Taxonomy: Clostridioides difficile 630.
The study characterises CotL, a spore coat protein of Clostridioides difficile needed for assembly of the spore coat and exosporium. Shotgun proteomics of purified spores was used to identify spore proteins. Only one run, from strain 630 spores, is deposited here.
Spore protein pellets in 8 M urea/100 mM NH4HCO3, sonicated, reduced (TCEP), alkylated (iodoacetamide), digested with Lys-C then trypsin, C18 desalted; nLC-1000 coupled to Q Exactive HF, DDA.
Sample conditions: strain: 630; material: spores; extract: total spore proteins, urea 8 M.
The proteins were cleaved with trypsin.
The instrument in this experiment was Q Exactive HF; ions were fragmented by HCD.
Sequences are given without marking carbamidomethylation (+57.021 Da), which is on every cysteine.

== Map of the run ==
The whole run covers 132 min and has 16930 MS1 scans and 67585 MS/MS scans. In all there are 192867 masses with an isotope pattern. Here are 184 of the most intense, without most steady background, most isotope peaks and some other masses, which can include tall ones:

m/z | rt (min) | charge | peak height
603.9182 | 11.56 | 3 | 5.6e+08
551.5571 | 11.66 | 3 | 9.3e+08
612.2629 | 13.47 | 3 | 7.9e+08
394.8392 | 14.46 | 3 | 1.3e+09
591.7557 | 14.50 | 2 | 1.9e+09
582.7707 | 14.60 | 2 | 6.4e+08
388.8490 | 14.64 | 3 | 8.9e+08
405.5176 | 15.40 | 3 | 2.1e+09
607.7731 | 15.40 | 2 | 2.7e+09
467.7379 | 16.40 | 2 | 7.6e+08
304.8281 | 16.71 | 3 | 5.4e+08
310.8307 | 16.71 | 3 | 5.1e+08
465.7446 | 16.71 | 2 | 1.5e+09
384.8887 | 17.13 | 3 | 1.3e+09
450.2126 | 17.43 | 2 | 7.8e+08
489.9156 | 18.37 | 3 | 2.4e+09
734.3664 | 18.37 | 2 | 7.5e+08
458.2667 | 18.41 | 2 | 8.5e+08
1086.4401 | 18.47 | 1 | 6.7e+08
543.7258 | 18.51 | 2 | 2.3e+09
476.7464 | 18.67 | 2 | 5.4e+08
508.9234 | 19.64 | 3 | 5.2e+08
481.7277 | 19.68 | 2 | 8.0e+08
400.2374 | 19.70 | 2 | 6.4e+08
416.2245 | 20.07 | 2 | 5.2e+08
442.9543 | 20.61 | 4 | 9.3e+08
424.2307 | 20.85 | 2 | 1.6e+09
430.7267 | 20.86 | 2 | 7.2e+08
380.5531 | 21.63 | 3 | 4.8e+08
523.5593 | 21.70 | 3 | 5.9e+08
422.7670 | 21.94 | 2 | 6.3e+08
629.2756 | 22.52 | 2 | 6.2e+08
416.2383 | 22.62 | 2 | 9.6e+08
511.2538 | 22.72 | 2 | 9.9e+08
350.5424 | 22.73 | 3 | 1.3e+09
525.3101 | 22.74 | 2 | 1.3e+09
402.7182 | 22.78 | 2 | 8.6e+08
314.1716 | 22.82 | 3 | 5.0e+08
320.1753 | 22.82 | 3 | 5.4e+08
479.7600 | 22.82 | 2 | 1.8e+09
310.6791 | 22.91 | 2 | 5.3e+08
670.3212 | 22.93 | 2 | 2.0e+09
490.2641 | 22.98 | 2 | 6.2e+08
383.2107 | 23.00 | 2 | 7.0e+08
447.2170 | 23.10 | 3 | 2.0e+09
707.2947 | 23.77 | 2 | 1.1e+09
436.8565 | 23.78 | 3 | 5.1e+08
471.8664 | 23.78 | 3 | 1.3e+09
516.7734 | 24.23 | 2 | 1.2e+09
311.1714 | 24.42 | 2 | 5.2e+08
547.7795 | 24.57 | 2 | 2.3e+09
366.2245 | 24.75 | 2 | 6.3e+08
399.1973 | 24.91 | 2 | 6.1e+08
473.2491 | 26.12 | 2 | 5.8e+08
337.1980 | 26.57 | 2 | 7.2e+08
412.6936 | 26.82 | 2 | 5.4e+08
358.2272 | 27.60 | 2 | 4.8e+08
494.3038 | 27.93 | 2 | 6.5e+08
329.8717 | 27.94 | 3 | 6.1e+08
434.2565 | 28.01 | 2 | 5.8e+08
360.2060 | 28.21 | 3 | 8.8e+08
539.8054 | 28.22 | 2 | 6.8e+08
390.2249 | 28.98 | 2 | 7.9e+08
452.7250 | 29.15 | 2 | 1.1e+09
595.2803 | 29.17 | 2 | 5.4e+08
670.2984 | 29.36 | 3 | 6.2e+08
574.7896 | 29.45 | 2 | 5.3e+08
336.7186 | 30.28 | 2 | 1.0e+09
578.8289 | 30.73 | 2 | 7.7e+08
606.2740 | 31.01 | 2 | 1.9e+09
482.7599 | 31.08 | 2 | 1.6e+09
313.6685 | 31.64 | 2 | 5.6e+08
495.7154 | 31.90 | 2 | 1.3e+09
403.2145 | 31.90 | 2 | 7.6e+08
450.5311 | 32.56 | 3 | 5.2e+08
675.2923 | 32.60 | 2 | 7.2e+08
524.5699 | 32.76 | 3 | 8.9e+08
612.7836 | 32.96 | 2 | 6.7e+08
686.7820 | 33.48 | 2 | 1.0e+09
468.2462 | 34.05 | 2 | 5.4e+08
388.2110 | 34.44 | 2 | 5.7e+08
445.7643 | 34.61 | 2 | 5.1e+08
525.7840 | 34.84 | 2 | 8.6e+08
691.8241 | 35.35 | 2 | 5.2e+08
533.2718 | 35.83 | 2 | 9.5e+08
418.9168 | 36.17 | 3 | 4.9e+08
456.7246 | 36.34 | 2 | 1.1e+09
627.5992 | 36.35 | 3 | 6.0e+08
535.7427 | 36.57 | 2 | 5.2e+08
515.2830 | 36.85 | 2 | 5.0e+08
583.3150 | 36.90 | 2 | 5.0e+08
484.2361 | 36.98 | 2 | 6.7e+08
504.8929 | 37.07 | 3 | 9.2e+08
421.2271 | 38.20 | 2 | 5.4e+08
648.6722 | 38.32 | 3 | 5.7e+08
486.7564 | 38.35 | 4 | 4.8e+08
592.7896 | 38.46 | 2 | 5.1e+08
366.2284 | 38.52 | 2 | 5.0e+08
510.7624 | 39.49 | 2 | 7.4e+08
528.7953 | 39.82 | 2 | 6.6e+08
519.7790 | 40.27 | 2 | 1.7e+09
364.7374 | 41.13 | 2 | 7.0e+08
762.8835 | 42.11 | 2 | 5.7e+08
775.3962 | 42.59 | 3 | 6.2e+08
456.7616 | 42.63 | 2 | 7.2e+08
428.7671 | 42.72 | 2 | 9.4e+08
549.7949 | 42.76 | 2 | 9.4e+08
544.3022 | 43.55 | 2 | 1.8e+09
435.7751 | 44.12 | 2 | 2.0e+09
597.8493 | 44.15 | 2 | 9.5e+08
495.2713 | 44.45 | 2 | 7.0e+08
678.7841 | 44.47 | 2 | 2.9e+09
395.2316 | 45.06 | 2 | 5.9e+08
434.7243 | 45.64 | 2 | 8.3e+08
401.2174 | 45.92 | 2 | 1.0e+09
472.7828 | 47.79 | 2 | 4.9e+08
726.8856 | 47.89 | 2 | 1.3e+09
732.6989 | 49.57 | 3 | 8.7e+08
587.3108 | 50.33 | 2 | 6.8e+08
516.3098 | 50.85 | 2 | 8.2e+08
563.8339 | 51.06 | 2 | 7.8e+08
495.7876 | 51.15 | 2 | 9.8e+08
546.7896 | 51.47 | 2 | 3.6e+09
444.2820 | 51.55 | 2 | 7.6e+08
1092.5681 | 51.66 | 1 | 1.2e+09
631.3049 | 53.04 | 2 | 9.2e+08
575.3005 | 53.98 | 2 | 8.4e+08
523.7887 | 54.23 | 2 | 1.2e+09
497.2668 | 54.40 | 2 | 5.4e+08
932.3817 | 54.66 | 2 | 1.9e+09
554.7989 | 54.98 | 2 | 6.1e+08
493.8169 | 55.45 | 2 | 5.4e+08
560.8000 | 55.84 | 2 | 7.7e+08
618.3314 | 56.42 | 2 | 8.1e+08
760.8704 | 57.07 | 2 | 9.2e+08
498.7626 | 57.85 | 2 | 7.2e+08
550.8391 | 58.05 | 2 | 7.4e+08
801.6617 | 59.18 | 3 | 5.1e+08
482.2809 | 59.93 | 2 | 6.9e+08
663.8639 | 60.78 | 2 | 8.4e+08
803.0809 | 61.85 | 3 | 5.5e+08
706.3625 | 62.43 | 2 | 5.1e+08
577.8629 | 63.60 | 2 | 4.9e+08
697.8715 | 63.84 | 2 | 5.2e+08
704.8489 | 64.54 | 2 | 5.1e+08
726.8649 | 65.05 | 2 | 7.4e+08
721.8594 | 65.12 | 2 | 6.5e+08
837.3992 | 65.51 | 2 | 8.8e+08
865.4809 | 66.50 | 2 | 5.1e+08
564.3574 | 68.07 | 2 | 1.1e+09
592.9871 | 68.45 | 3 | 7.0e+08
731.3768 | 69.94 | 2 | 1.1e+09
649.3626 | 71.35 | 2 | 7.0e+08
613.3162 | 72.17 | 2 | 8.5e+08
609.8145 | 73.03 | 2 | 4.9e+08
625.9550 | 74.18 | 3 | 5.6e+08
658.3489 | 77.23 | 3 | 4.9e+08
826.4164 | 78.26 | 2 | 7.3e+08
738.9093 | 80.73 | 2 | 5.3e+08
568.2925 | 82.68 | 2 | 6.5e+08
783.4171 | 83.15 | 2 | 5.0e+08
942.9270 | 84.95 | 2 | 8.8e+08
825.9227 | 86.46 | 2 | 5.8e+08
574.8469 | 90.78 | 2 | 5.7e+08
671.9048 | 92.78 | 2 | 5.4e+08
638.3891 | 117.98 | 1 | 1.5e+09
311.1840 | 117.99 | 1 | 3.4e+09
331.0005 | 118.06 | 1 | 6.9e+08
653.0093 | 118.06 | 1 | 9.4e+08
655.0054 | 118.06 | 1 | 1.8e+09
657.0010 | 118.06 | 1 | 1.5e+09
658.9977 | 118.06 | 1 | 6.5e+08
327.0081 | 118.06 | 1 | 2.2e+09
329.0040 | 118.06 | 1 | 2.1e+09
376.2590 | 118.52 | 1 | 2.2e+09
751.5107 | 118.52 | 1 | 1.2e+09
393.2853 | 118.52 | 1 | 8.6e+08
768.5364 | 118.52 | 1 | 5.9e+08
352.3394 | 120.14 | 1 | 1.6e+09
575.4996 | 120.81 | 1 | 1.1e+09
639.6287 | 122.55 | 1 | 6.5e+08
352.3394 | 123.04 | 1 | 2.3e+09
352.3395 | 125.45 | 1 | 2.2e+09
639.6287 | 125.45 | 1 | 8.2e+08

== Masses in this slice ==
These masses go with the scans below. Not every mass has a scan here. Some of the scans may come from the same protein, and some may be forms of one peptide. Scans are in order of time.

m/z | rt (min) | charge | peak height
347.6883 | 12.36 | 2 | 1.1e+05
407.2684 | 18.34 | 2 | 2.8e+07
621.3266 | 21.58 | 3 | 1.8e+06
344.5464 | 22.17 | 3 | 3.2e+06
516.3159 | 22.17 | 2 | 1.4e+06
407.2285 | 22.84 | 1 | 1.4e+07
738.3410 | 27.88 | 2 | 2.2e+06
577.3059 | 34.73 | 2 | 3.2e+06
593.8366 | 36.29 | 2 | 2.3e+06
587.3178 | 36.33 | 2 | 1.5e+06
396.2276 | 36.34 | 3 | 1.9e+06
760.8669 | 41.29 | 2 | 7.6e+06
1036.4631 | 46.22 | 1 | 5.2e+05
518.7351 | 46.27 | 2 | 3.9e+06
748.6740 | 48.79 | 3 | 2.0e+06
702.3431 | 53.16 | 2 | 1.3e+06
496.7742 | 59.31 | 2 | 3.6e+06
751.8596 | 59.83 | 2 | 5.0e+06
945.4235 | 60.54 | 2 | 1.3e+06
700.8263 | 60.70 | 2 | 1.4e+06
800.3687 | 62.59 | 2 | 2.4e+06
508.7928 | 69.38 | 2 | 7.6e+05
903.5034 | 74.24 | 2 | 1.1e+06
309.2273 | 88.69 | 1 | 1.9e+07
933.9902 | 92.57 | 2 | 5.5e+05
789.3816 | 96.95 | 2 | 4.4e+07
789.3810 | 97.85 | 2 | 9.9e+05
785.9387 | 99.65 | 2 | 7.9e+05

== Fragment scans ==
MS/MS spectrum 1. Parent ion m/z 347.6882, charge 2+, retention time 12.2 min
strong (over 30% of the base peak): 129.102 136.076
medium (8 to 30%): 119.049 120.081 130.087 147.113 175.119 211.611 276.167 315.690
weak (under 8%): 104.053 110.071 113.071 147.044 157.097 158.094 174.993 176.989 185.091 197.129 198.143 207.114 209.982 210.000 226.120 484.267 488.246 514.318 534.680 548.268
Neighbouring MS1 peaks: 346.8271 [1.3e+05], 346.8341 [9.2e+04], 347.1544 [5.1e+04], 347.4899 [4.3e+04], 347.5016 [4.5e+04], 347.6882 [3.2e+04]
Top hit: no reliable match

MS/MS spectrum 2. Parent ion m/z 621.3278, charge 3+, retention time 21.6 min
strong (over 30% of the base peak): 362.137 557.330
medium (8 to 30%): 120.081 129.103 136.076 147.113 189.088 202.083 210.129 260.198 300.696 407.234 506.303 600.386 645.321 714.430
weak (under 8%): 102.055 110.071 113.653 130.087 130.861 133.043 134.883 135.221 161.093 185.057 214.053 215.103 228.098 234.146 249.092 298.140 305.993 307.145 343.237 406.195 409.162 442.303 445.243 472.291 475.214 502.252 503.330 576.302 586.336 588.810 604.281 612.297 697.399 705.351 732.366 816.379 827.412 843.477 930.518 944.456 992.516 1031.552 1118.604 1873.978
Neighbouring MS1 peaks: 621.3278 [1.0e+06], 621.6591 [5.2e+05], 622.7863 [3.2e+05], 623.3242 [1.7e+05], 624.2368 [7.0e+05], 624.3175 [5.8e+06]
Top hit: SNTDKVVSTSENPSIRK 0.99
From: DNA replication protein DnaD/DnaB (dnaD, Q181Q4)
Assigned peaks: 600.386 y5, 129.103 y1-H2O, 714.430 y6, 300.696 y5^2+, 202.083 b2, 645.321 b6, 147.113 y1, 843.477 y7, 697.399 y6-NH3, 102.055 imm(E), 503.330 y4, 185.057 b2-NH3, 930.518 y8, 1031.552 y9, 130.087 y1-NH3

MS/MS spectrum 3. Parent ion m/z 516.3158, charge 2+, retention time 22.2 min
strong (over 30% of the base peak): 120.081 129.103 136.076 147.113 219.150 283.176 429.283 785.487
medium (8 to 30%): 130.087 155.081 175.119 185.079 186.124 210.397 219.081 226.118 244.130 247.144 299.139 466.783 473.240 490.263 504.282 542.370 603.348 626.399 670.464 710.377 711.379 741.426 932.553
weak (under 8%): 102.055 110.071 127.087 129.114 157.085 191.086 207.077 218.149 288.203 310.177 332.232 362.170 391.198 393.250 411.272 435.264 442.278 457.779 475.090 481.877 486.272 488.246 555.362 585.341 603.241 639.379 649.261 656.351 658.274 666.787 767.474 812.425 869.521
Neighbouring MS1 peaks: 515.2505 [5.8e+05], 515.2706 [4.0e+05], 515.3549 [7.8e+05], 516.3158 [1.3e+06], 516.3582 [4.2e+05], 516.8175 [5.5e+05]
Top hit: VFDKIPGKK 0.99
From: Glycerophosphotransferase (CD630_27750, Q183L4)
Assigned peaks: 129.103 y1-H2O, 429.283 y4, 219.150 a2, 120.081 imm(F), 147.113 y1, 785.487 y7, 283.176 int PGK, 466.783 y8^2+, 130.087 y1-NH3, 603.348 b5, 244.130 int DK, 542.370 y5, 473.240 b4-NH3, 932.553 y8, 247.144 b2, 670.464 y6, 155.081 int PG, 504.282 int FDKI, 186.124 int GK, 490.263 b4, 362.170 b3, 391.198 int FDK, 393.250 y7^2+, 585.341 b5-H2O, 127.087 int PG-CO, 411.272 y4-H2O, 332.232 y3, 457.779 y8-H2O^2+, 767.474 y7-H2O

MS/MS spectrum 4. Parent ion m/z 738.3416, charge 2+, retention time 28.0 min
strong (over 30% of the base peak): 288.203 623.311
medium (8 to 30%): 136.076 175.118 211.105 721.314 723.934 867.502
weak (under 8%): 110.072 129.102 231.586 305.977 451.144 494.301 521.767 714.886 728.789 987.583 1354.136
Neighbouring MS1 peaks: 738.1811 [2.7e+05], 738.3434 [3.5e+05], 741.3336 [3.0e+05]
Top hit: no confident match

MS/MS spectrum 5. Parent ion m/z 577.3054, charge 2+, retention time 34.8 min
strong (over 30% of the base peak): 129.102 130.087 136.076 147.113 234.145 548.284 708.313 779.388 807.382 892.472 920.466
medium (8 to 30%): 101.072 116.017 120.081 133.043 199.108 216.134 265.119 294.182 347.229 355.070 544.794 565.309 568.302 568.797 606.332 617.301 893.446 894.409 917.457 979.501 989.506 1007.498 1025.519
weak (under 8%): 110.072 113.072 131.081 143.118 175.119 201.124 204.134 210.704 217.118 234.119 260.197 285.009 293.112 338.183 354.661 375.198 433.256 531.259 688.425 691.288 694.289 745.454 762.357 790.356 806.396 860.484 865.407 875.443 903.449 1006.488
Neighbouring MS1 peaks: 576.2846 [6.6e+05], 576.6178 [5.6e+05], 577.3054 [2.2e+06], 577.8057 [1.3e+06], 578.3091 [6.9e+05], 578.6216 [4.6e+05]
Top hit: RIYDCVLSK 0.99
From: Glycerophosphotransferase (CD630_27750, Q183L4)
Assigned peaks: 807.382 b6, 234.145 y2, 708.313 b5, 129.102 y1-H2O, 920.466 b7, 147.113 y1, 548.284 b4, 779.388 a6, 892.472 a7, 130.087 y1-NH3, 136.076 imm(Y), 216.134 y2-H2O, 1007.498 b8, 347.229 y3, 979.501 y8-H2O, 606.332 y5, 568.797 parent-NH3^2+, 568.302 parent-H2O^2+, 133.043 imm(C(cam)), 433.256 b3, 903.449 b7-NH3, 691.288 b5-NH3, 531.259 b4-NH3, 354.661 b5^2+, 201.124 int LS, 217.118 y2-NH3, 790.356 b6-NH3

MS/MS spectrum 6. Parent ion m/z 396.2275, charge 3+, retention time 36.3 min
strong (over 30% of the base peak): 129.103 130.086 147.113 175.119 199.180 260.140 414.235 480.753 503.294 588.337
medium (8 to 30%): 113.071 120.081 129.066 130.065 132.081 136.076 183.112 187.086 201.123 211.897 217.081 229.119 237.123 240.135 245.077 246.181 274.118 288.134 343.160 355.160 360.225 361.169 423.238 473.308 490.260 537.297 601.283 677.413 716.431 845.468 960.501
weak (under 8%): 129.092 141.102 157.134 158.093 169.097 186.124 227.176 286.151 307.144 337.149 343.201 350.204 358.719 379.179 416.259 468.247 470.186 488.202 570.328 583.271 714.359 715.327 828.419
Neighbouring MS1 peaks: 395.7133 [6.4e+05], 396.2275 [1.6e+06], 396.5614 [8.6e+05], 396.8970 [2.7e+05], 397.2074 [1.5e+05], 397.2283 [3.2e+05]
Top hit: ILDEKDINVK 0.99
From: Glycerophosphotransferase (CD630_27750, Q183L4)
Assigned peaks: 129.103 y1-H2O, 588.337 y5, 147.113 y1, 414.235 b7^2+, 199.180 a2, 130.086 y1-NH3, 480.753 y8^2+, 473.308 y4, 716.431 y6, 360.225 y3, 537.297 y9^2+, 343.160 int DIN, 845.468 y7, 423.238 y7^2+, 246.181 y2, 960.501 y8, 488.202 int DEKD, 350.204 y6-NH3^2+, 343.201 y3-NH3, 570.328 y5-H2O, 227.176 b2, 358.719 y6^2+, 714.359 b6

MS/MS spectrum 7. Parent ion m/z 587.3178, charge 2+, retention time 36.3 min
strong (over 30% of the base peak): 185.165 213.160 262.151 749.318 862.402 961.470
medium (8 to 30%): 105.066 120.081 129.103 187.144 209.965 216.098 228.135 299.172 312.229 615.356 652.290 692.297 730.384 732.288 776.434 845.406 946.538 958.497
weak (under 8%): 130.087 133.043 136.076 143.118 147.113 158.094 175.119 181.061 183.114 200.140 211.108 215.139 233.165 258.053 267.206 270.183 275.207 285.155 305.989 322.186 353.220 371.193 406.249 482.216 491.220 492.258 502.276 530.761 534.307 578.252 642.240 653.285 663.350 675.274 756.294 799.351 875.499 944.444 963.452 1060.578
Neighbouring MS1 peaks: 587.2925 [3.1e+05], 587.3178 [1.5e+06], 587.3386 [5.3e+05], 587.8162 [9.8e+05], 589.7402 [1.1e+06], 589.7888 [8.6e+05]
Top hit: VIVLGNSNDSR 0.50 / VLVLGNSNDSR 0.50
Leucine and isoleucine cannot be told apart here.
From: Spore coat protein CotA (cotA, Q186G8)
Assigned peaks, taking the likeliest candidate: 185.165 a2, 749.318 y7, 213.160 b2, 961.470 y9, 862.402 y8, 262.151 y2, 312.229 b3, 692.297 y6, 732.288 y7-NH3, 175.119 y1, 578.252 y5, 944.444 y9-NH3, 270.183 int VLG, 158.094 y1-NH3, 285.155 int LGN, 491.220 y4, 675.274 y6-NH3

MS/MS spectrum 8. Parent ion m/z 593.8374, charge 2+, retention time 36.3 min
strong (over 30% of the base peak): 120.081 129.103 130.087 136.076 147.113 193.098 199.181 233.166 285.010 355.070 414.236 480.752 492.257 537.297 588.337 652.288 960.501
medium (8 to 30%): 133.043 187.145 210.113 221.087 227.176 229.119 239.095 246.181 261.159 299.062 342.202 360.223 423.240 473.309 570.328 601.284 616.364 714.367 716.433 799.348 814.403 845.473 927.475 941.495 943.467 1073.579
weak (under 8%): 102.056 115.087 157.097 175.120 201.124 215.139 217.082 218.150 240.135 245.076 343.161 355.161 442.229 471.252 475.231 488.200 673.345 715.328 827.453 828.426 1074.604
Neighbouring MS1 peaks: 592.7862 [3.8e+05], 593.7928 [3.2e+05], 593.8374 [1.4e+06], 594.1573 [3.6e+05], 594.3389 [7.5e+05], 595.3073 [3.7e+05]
Same neutral mass as scan 6, in a different charge state and at about the same time. Recurring here: that scan's y4, y5, y6, y7, y7^2+, y8, y8^2+ and y9^2+.
Top hit: ILDEKDINVK 0.99
From: Glycerophosphotransferase (CD630_27750, Q183L4)
Assigned peaks: 199.181 a2, 960.501 y8, 129.103 y1-H2O, 537.297 y9^2+, 147.113 y1, 588.337 y5, 414.236 b7^2+, 480.752 y8^2+, 130.087 y1-NH3, 845.473 y7, 227.176 b2, 716.433 y6, 473.309 y4, 360.223 y3, 1073.579 y9, 714.367 b6, 342.202 b3, 423.240 y7^2+, 246.181 y2, 229.119 int LD, 941.495 b8, 570.328 y5-H2O, 943.467 y8-NH3, 488.200 int DEKD, 201.124 int LD-CO, 827.453 b7, 102.056 imm(E), 442.229 int DINV, 217.082 int DE-CO, 245.076 int DE, 343.161 int DIN, 471.252 b4

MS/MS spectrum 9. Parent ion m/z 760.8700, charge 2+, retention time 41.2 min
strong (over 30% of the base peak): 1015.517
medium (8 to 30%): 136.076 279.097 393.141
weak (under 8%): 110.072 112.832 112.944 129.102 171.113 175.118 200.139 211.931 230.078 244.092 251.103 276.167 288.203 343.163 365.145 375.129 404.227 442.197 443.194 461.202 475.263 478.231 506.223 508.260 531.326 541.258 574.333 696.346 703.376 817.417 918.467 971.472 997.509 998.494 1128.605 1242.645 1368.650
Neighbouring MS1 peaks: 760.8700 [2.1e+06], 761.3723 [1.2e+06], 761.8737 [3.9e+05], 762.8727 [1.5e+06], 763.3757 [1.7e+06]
Top hit: YDNLPTNEVAQTR 0.99
From: Glycerophosphotransferase (CD630_27750, Q183L4)
Assigned peaks: 1015.517 y9, 393.141 b3, 136.076 imm(Y), 279.097 b2, 918.467 y8, 508.260 y9^2+, 817.417 y7, 574.333 y5, 475.263 y4, 478.231 a4, 998.494 y9-NH3, 175.118 y1, 703.376 y6, 230.078 int DN, 251.103 a2, 506.223 b4, 1128.605 y10, 997.509 y9-H2O, 1242.645 y11, 375.129 b3-H2O, 276.167 y2, 365.145 a3, 404.227 y3, 171.113 int VA, 343.163 int DNL, 244.092 int NE

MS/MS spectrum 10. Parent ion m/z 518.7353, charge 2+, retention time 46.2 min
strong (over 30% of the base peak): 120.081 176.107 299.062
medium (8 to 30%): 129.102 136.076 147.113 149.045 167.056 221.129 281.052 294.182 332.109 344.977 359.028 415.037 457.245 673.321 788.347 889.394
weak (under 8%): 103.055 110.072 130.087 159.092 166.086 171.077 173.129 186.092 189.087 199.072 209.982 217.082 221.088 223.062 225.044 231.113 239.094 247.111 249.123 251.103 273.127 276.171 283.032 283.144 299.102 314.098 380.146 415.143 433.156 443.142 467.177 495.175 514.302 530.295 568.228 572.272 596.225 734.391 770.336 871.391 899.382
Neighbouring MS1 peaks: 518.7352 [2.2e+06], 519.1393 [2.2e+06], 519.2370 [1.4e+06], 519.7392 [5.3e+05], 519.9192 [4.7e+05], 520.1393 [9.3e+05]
Top hit: FTDTDYFK 0.99
From: Glycerophosphotransferase (CD630_27750, Q183L4)
Assigned peaks: 120.081 imm(F), 221.129 a2, 788.347 y6, 889.394 y7, 294.182 y2, 129.102 y1-H2O, 136.076 imm(Y), 147.113 y1, 457.245 y3, 673.321 y5, 332.109 int DTD, 130.087 y1-NH3, 217.082 int TD, 249.123 b2, 314.098 int DTD-H2O, 433.156 int TDTD, 572.272 y4, 495.175 int DTDY, 380.146 int TDY, 199.072 int TD-H2O, 871.391 y7-H2O, 231.113 b2-H2O, 276.171 y2-H2O, 189.087 int TD-CO, 770.336 y6-H2O

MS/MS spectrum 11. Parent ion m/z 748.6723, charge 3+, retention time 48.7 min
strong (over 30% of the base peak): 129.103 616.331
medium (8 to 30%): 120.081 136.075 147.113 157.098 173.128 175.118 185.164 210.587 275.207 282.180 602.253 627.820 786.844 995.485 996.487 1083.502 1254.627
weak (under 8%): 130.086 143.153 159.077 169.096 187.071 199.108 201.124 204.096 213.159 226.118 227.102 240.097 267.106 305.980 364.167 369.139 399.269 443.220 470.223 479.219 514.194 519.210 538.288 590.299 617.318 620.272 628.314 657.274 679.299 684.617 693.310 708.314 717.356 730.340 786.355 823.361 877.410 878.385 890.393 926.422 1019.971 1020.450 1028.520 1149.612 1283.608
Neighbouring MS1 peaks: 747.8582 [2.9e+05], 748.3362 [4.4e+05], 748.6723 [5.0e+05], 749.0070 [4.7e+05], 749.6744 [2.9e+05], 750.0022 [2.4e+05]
Top hit: none found

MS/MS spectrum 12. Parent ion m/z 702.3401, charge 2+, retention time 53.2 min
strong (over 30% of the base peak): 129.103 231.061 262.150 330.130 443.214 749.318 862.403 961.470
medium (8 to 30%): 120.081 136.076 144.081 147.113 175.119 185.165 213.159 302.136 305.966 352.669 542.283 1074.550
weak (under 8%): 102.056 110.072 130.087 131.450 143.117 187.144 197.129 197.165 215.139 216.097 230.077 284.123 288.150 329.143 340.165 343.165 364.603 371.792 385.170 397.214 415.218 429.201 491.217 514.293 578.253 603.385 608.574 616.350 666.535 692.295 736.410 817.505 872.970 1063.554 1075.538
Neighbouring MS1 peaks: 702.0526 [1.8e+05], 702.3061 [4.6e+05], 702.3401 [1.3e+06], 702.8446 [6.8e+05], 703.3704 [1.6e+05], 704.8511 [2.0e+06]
Top hit: N(deam)DVIVLGNSNDSR 0.50 / N(deam)DVLVLGNSNDSR 0.50
Leucine and isoleucine cannot be told apart here.
From: Spore coat protein CotA (cotA, Q186G8)
Assigned peaks, taking the likeliest candidate: 749.318 y7, 862.403 y8, 961.470 y9, 330.130 b3, 231.061 b2, 443.214 b4, 262.150 y2, 302.136 a3, 1074.550 y10, 213.159 int VI, 185.165 int VI-CO, 542.283 b5, 175.119 y1, 692.295 y6, 415.218 a4, 578.253 y5, 230.077 int ND, 491.217 y4

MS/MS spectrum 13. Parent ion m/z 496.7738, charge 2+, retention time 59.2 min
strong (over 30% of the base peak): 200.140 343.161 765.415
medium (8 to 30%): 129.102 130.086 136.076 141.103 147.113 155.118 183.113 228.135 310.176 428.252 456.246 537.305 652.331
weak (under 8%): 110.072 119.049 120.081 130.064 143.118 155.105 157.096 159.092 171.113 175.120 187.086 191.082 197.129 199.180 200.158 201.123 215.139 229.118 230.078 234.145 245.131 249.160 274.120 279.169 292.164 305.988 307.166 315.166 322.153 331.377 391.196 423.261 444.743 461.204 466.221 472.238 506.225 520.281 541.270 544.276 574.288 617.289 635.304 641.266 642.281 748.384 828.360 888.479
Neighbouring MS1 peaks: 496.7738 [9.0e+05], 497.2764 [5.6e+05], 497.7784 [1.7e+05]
Top hit: NIIDNLYK 0.99
From: Glycerophosphotransferase (CD630_27750, Q183L4)
Assigned peaks: 200.140 a2, 765.415 y6, 343.161 int IDN, 136.076 imm(Y), 652.331 y5, 310.176 y2, 147.113 y1, 129.102 y1-H2O, 228.135 b2, 537.305 y4, 456.246 b4, 428.252 a4, 130.086 y1-NH3, 230.078 int DN, 229.118 int ID, 423.261 y3, 201.123 int ID-CO, 506.225 int DNLY, 520.281 y4-NH3, 748.384 y6-NH3, 292.164 y2-H2O, 635.304 y5-NH3, 391.196 int NLY

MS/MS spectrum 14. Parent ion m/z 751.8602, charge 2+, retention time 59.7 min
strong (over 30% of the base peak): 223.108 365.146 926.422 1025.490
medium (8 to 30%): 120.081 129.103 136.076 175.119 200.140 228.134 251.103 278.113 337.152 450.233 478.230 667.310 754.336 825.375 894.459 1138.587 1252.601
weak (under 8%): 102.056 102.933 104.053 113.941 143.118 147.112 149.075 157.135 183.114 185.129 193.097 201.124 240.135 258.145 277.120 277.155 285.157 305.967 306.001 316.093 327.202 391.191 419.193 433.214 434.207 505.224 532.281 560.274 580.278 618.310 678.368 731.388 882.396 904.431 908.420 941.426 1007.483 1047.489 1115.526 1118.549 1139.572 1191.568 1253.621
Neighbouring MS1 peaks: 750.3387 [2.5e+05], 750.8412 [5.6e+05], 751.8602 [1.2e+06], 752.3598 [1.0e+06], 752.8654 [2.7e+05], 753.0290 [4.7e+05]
Top hit: SYNIVTASSEFER 0.99
From: Glycerophosphotransferase (CD630_27750, Q183L4)
Assigned peaks: 926.422 y8, 1025.490 y9, 365.146 b3, 223.108 a2, 754.336 y6, 825.375 y7, 251.103 b2, 200.140 int NI-CO, 175.119 y1, 478.230 b4, 228.134 int NI, 136.076 imm(Y), 450.233 a4, 1138.587 y10, 667.310 y5, 337.152 a3, 278.113 int YN, 120.081 imm(F), 908.420 y8-H2O, 183.114 int VT-H2O, 1007.483 y9-H2O, 201.124 int VT, 277.120 int EF, 327.202 int NIV, 580.278 y4, 434.207 y3-NH3, 560.274 b5-NH3, 102.056 imm(E)

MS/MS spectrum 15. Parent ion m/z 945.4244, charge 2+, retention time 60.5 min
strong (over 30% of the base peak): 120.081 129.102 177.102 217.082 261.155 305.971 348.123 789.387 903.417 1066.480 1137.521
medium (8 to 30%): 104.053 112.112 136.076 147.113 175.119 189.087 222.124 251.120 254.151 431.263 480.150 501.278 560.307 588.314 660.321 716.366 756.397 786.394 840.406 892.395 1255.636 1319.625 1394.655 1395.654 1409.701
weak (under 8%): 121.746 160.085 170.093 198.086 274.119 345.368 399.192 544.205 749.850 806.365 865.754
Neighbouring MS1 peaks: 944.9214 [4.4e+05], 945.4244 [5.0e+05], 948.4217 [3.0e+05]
Top hit: SEMFGSLAYNNDEAVNK as its M+1 isotope 0.99
From: Glycerophosphotransferase (CD630_27750, Q183L4)
Assigned peaks: 217.082 b2, 1137.521 y10, 1066.480 y9, 261.155 y2, 129.102 y1-H2O, 348.123 b3, 120.081 imm(F), 903.417 y8, 892.395 y16-H2O^2+, 1395.654 y13 isotope, 104.053 imm(M), 1394.655 y13, 147.113 y1, 431.263 y4, 1319.625 y12-H2O, 189.087 a2, 136.076 imm(Y), 660.321 y12-H2O^2+, 560.307 y5

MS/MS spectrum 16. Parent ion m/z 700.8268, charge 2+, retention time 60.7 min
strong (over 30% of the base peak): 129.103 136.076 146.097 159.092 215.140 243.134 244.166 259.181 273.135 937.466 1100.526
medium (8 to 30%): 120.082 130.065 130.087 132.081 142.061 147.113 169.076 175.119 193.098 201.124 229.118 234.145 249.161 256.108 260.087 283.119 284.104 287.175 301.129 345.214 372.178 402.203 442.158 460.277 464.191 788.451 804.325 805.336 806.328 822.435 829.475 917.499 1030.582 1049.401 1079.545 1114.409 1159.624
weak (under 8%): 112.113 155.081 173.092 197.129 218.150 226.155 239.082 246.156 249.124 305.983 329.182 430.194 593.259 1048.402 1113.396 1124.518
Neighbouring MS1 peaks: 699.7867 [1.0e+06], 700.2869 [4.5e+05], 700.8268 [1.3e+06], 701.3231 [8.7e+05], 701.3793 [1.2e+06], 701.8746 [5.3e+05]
Top hit: NWYDSNLYTPK 0.99
From: DNA replication protein DnaD/DnaB (dnaD, Q181Q4)
Assigned peaks: 273.135 a2, 159.092 imm(W), 136.076 imm(Y), 1100.526 y9, 129.103 y1-H2O, 244.166 y2, 937.466 y8, 147.113 y1, 345.214 y3, 301.129 b2, 130.087 y1-NH3, 822.435 y7, 284.104 b2-NH3, 283.119 b2-H2O, 464.191 b3, 226.155 y2-H2O, 430.194 int DSNL
Further peaks fit a co-eluting peptide: IEELESQLIEAK, 2+, precursor 701.38. Ions: 218.150 y2, 243.134 b2, 372.178 b3, 460.277 y4, 788.451 y7, 917.499 y8, 1030.582 y9, 1159.624 y10

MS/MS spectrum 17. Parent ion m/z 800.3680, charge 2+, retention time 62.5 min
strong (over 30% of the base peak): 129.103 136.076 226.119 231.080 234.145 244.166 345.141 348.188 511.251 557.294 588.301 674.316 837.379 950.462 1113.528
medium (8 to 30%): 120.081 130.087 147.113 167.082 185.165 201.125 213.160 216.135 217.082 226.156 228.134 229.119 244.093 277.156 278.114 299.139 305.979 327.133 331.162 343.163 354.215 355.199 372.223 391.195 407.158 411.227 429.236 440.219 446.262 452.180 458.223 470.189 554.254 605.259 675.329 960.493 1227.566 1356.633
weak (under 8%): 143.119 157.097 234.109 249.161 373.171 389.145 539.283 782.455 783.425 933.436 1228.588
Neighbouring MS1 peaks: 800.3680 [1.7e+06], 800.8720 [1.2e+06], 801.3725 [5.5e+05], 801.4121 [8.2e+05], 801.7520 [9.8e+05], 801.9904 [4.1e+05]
Top hit: GSVENYLYYYNSK 0.99
From: Glycerophosphotransferase (CD630_27750, Q183L4)
Assigned peaks: 837.379 y6, 950.462 y7, 674.316 y5, 511.251 y4, 226.119 b3-H2O, 348.188 y3, 136.076 imm(Y), 129.103 y1-H2O, 234.145 y2, 1113.528 y8, 229.119 int VE, 327.133 int YY, 1227.566 y9, 147.113 y1, 278.114 int NY, 391.195 int NYL, 470.189 b5-NH3, 299.139 int YY-CO, 244.093 int EN, 331.162 y3-NH3, 277.156 int YL, 407.158 int ENY, 130.087 y1-NH3, 216.135 a3, 343.163 int VEN, 440.219 int YLY, 201.125 int VE-CO, 389.145 int ENY-H2O, 373.171 b4, 249.161 int YL-CO, 933.436 y7-NH3

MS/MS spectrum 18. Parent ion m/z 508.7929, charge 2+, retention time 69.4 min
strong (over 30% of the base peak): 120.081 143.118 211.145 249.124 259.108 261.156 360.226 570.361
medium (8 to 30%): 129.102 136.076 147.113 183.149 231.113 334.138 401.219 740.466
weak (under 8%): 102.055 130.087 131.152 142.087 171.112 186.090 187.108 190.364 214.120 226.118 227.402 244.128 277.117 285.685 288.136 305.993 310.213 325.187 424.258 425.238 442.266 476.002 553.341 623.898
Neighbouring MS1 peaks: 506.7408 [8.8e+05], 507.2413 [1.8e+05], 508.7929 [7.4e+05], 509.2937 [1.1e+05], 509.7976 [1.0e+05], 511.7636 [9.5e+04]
Top hit: EFGIPIVNK 0.99
From: UPF0210 protein CD630_26260 (CD630_26260, Q182V9)
Assigned peaks: 570.361 y5, 259.108 b2-H2O, 143.118 int GI-CO, 261.156 y2, 249.124 a2, 211.145 int IP, 360.226 y3, 120.081 imm(F), 129.102 y1-H2O, 183.149 int IP-CO, 740.466 y7, 334.138 b3, 147.113 y1, 310.213 int PIV, 285.685 y5^2+, 424.258 int PIVN, 277.117 b2, 130.087 y1-NH3, 102.055 a1, 553.341 y5-NH3, 171.112 int GI, 244.128 y2-NH3, 214.120 int VN

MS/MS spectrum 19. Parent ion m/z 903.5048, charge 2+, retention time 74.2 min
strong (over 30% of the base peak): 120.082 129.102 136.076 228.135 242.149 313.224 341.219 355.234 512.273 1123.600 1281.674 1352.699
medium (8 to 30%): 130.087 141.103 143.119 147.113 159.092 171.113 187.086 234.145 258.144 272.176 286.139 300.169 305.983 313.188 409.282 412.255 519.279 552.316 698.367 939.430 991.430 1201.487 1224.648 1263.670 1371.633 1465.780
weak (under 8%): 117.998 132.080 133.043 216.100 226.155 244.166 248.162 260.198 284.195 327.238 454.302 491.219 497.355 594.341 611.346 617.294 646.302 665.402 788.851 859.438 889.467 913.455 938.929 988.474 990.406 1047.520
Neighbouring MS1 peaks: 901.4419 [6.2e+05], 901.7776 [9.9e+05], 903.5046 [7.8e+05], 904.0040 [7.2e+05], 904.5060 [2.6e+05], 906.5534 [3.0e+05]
Top hit: VAGLIAGTPLSQSVTYTK 0.99
From: Phage XkdK-like protein (CD630_13630, Q18BN0)
Assigned peaks: 1123.600 y10, 228.135 b3, 1352.699 y13, 341.219 b4, 136.076 imm(Y), 313.224 a4, 1281.674 y12, 129.102 y1-H2O, 242.149 int AGL, 355.234 int AGLI, 512.273 y4, 147.113 y1, 171.113 b2, 143.119 a2, 1224.648 y11, 1465.780 y14, 698.367 y6, 130.087 y1-NH3, 1263.670 y12-H2O, 284.195 int GLI, 454.302 b5, 913.455 y8, 665.402 b8-H2O, 611.346 y5, 248.162 y2, 216.100 int SQ

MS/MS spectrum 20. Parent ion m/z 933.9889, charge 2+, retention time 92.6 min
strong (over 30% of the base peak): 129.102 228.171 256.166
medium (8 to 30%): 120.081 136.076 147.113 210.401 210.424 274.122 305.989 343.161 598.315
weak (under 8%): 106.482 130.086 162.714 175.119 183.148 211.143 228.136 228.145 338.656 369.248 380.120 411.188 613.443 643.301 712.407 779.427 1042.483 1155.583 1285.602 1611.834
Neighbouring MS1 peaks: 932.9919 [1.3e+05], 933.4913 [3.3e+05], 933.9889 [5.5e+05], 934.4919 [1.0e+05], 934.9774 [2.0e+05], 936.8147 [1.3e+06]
Top hit: none found

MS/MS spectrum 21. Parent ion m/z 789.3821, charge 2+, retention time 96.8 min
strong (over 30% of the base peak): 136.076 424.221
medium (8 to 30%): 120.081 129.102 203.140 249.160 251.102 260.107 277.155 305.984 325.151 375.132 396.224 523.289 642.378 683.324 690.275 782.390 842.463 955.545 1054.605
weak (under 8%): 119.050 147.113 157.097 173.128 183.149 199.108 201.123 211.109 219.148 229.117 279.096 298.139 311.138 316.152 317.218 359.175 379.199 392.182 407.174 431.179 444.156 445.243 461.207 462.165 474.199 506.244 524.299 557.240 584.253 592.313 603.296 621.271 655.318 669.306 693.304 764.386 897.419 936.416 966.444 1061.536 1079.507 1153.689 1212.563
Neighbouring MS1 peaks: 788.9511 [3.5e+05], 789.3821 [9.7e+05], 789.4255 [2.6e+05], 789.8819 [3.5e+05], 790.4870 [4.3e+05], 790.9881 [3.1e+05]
Top hit: IYFVCVDSIDYIA 0.99
From: Spore coat protein CotA (cotA, Q186G8)
Assigned peaks: 136.076 imm(Y), 424.221 b3, 277.155 b2, 249.160 a2, 523.289 b4, 203.140 y2, 683.324 b5, 375.132 int CVD, 260.107 int VC, 396.224 a3, 251.102 int DY-CO, 120.081 imm(F), 782.390 b6, 897.419 b7, 966.444 b8-H2O, 279.096 int DY, 431.179 int DSID, 407.174 int FVC, 1212.563 b10, 201.123 int SI, 298.139 int DSI-H2O, 462.165 int CVDS, 173.128 int SI-CO, 474.199 int VCVD, 311.138 int YF, 229.117 int ID, 506.244 int FVCV, 764.386 b6-H2O, 392.182 int IDY, 359.175 int VCV, 316.152 int DSI

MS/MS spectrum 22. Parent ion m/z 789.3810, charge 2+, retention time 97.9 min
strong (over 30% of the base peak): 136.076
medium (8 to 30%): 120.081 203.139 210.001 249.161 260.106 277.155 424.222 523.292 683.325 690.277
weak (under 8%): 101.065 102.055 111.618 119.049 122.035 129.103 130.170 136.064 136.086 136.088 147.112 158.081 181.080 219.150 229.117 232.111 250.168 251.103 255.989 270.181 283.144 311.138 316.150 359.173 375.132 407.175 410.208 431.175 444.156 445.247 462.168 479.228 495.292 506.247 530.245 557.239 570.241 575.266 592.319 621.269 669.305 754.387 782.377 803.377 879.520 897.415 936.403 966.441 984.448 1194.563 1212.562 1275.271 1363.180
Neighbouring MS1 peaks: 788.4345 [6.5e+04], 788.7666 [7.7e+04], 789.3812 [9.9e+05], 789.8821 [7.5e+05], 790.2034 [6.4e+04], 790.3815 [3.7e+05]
Same precursor as scan 21. The peaks in common include that scan's b2, b3, b4, b5, b7, b10 and y2.
Top hit: IYFVCVDSIDYIA 0.99
From: Spore coat protein CotA (cotA, Q186G8)
Assigned peaks: 136.076 imm(Y), 277.155 b2, 424.222 b3, 249.161 a2, 203.139 y2, 260.106 int VC, 683.325 b5, 120.081 imm(F), 523.292 b4, 1212.562 b10, 375.132 int CVD, 966.441 b8-H2O, 407.175 int FVC, 570.241 int YFVC, 311.138 int YF, 431.175 int DSID, 897.415 b7, 229.117 int ID, 232.111 int VC-CO, 359.173 int VCV, 506.247 int FVCV, 462.168 int CVDS, 984.448 b8, 316.150 int DSI, 410.208 int YFV, 283.144 int YF-CO

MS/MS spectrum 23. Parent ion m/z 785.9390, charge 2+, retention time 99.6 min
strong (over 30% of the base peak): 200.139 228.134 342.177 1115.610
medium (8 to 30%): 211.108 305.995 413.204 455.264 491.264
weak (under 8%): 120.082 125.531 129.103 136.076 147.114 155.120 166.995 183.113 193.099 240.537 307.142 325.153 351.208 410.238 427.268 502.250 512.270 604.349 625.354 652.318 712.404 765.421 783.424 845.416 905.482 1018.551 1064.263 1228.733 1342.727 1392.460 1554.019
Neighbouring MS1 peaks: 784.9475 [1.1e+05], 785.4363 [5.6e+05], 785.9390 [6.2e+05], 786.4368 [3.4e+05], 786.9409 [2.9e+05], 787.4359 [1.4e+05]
Top hit: NLNIPLSDVLSAWK as its M+1 isotope 0.99
From: DNA replication protein DnaD/DnaB (dnaD, Q181Q4)
Assigned peaks: 228.134 b2, 1115.610 y10, 342.177 b3, 200.139 a2, 211.108 b2-NH3, 491.264 y4, 413.204 int PLSD, 455.264 b4, 512.270 int PLSDV, 325.153 b3-NH3, 147.114 y1, 1342.727 y12, 1018.551 y9, 604.349 y5, 129.103 y1-H2O, 427.268 a4, 905.482 y8, 625.354 int PLSDVL

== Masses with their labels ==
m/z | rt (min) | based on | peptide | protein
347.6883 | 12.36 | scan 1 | no label | -
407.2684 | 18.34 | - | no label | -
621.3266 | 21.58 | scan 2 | SNTDKVVSTSENPSIRK | dnaD
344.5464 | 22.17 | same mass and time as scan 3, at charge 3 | VFDKIPGKK | Glycerophosphotransferase (Q183L4)
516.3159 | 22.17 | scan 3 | VFDKIPGKK | Glycerophosphotransferase (Q183L4)
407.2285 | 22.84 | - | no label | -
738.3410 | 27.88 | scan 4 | no label | -
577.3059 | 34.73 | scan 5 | RIYDCVLSK | Glycerophosphotransferase (Q183L4)
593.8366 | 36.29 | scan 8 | ILDEKDINVK | Glycerophosphotransferase (Q183L4)
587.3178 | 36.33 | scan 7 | VIVLGNSNDSR (I or L uncertain) | cotA
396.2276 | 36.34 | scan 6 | ILDEKDINVK | Glycerophosphotransferase (Q183L4)
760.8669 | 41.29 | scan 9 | YDNLPTNEVAQTR | Glycerophosphotransferase (Q183L4)
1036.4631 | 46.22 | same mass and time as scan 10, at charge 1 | FTDTDYFK | Glycerophosphotransferase (Q183L4)
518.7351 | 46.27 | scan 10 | FTDTDYFK | Glycerophosphotransferase (Q183L4)
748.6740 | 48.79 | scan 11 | no label | -
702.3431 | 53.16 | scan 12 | N(deam)DVIVLGNSNDSR (I or L uncertain) | cotA
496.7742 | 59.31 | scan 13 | NIIDNLYK | Glycerophosphotransferase (Q183L4)
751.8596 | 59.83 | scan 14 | SYNIVTASSEFER | Glycerophosphotransferase (Q183L4)
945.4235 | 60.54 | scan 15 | SEMFGSLAYNNDEAVNK as its M+1 isotope | Glycerophosphotransferase (Q183L4)
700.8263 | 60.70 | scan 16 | NWYDSNLYTPK | dnaD
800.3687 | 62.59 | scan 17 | GSVENYLYYYNSK | Glycerophosphotransferase (Q183L4)
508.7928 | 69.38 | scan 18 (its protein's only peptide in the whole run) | EFGIPIVNK | UPF0210 protein CD630_26260 (Q182V9) (rests on one peptide)
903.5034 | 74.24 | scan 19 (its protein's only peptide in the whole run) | VAGLIAGTPLSQSVTYTK | Phage XkdK-like protein (Q18BN0) (rests on one peptide)
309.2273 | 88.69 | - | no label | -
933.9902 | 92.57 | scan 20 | no label | -
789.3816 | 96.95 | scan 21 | IYFVCVDSIDYIA | cotA
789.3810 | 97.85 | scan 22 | IYFVCVDSIDYIA | cotA
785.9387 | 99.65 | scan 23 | NLNIPLSDVLSAWK as its M+1 isotope | dnaD

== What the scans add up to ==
- Scans 2, 16 and 23: 3 peptides of DNA replication protein DnaD/DnaB (dnaD, Q181Q4). These scans cover residues 60-73, 118-134 and 195-205 of its 352 residues.
- Scans 3, 5, 6, 8, 9, 10, 13, 14, 15 and 17: 9 peptides of Glycerophosphotransferase (CD630_27750, Q183L4). These scans cover residues 75-83, 87-99, 152-172, 194-206, 225-232, 246-255, 337-353 and 386-394 of its 396 residues.
- Scans 7, 12, 21 and 22: 3 peptides of Spore coat protein CotA (cotA, Q186G8). These scans cover residues 280-305 of its 305 residues.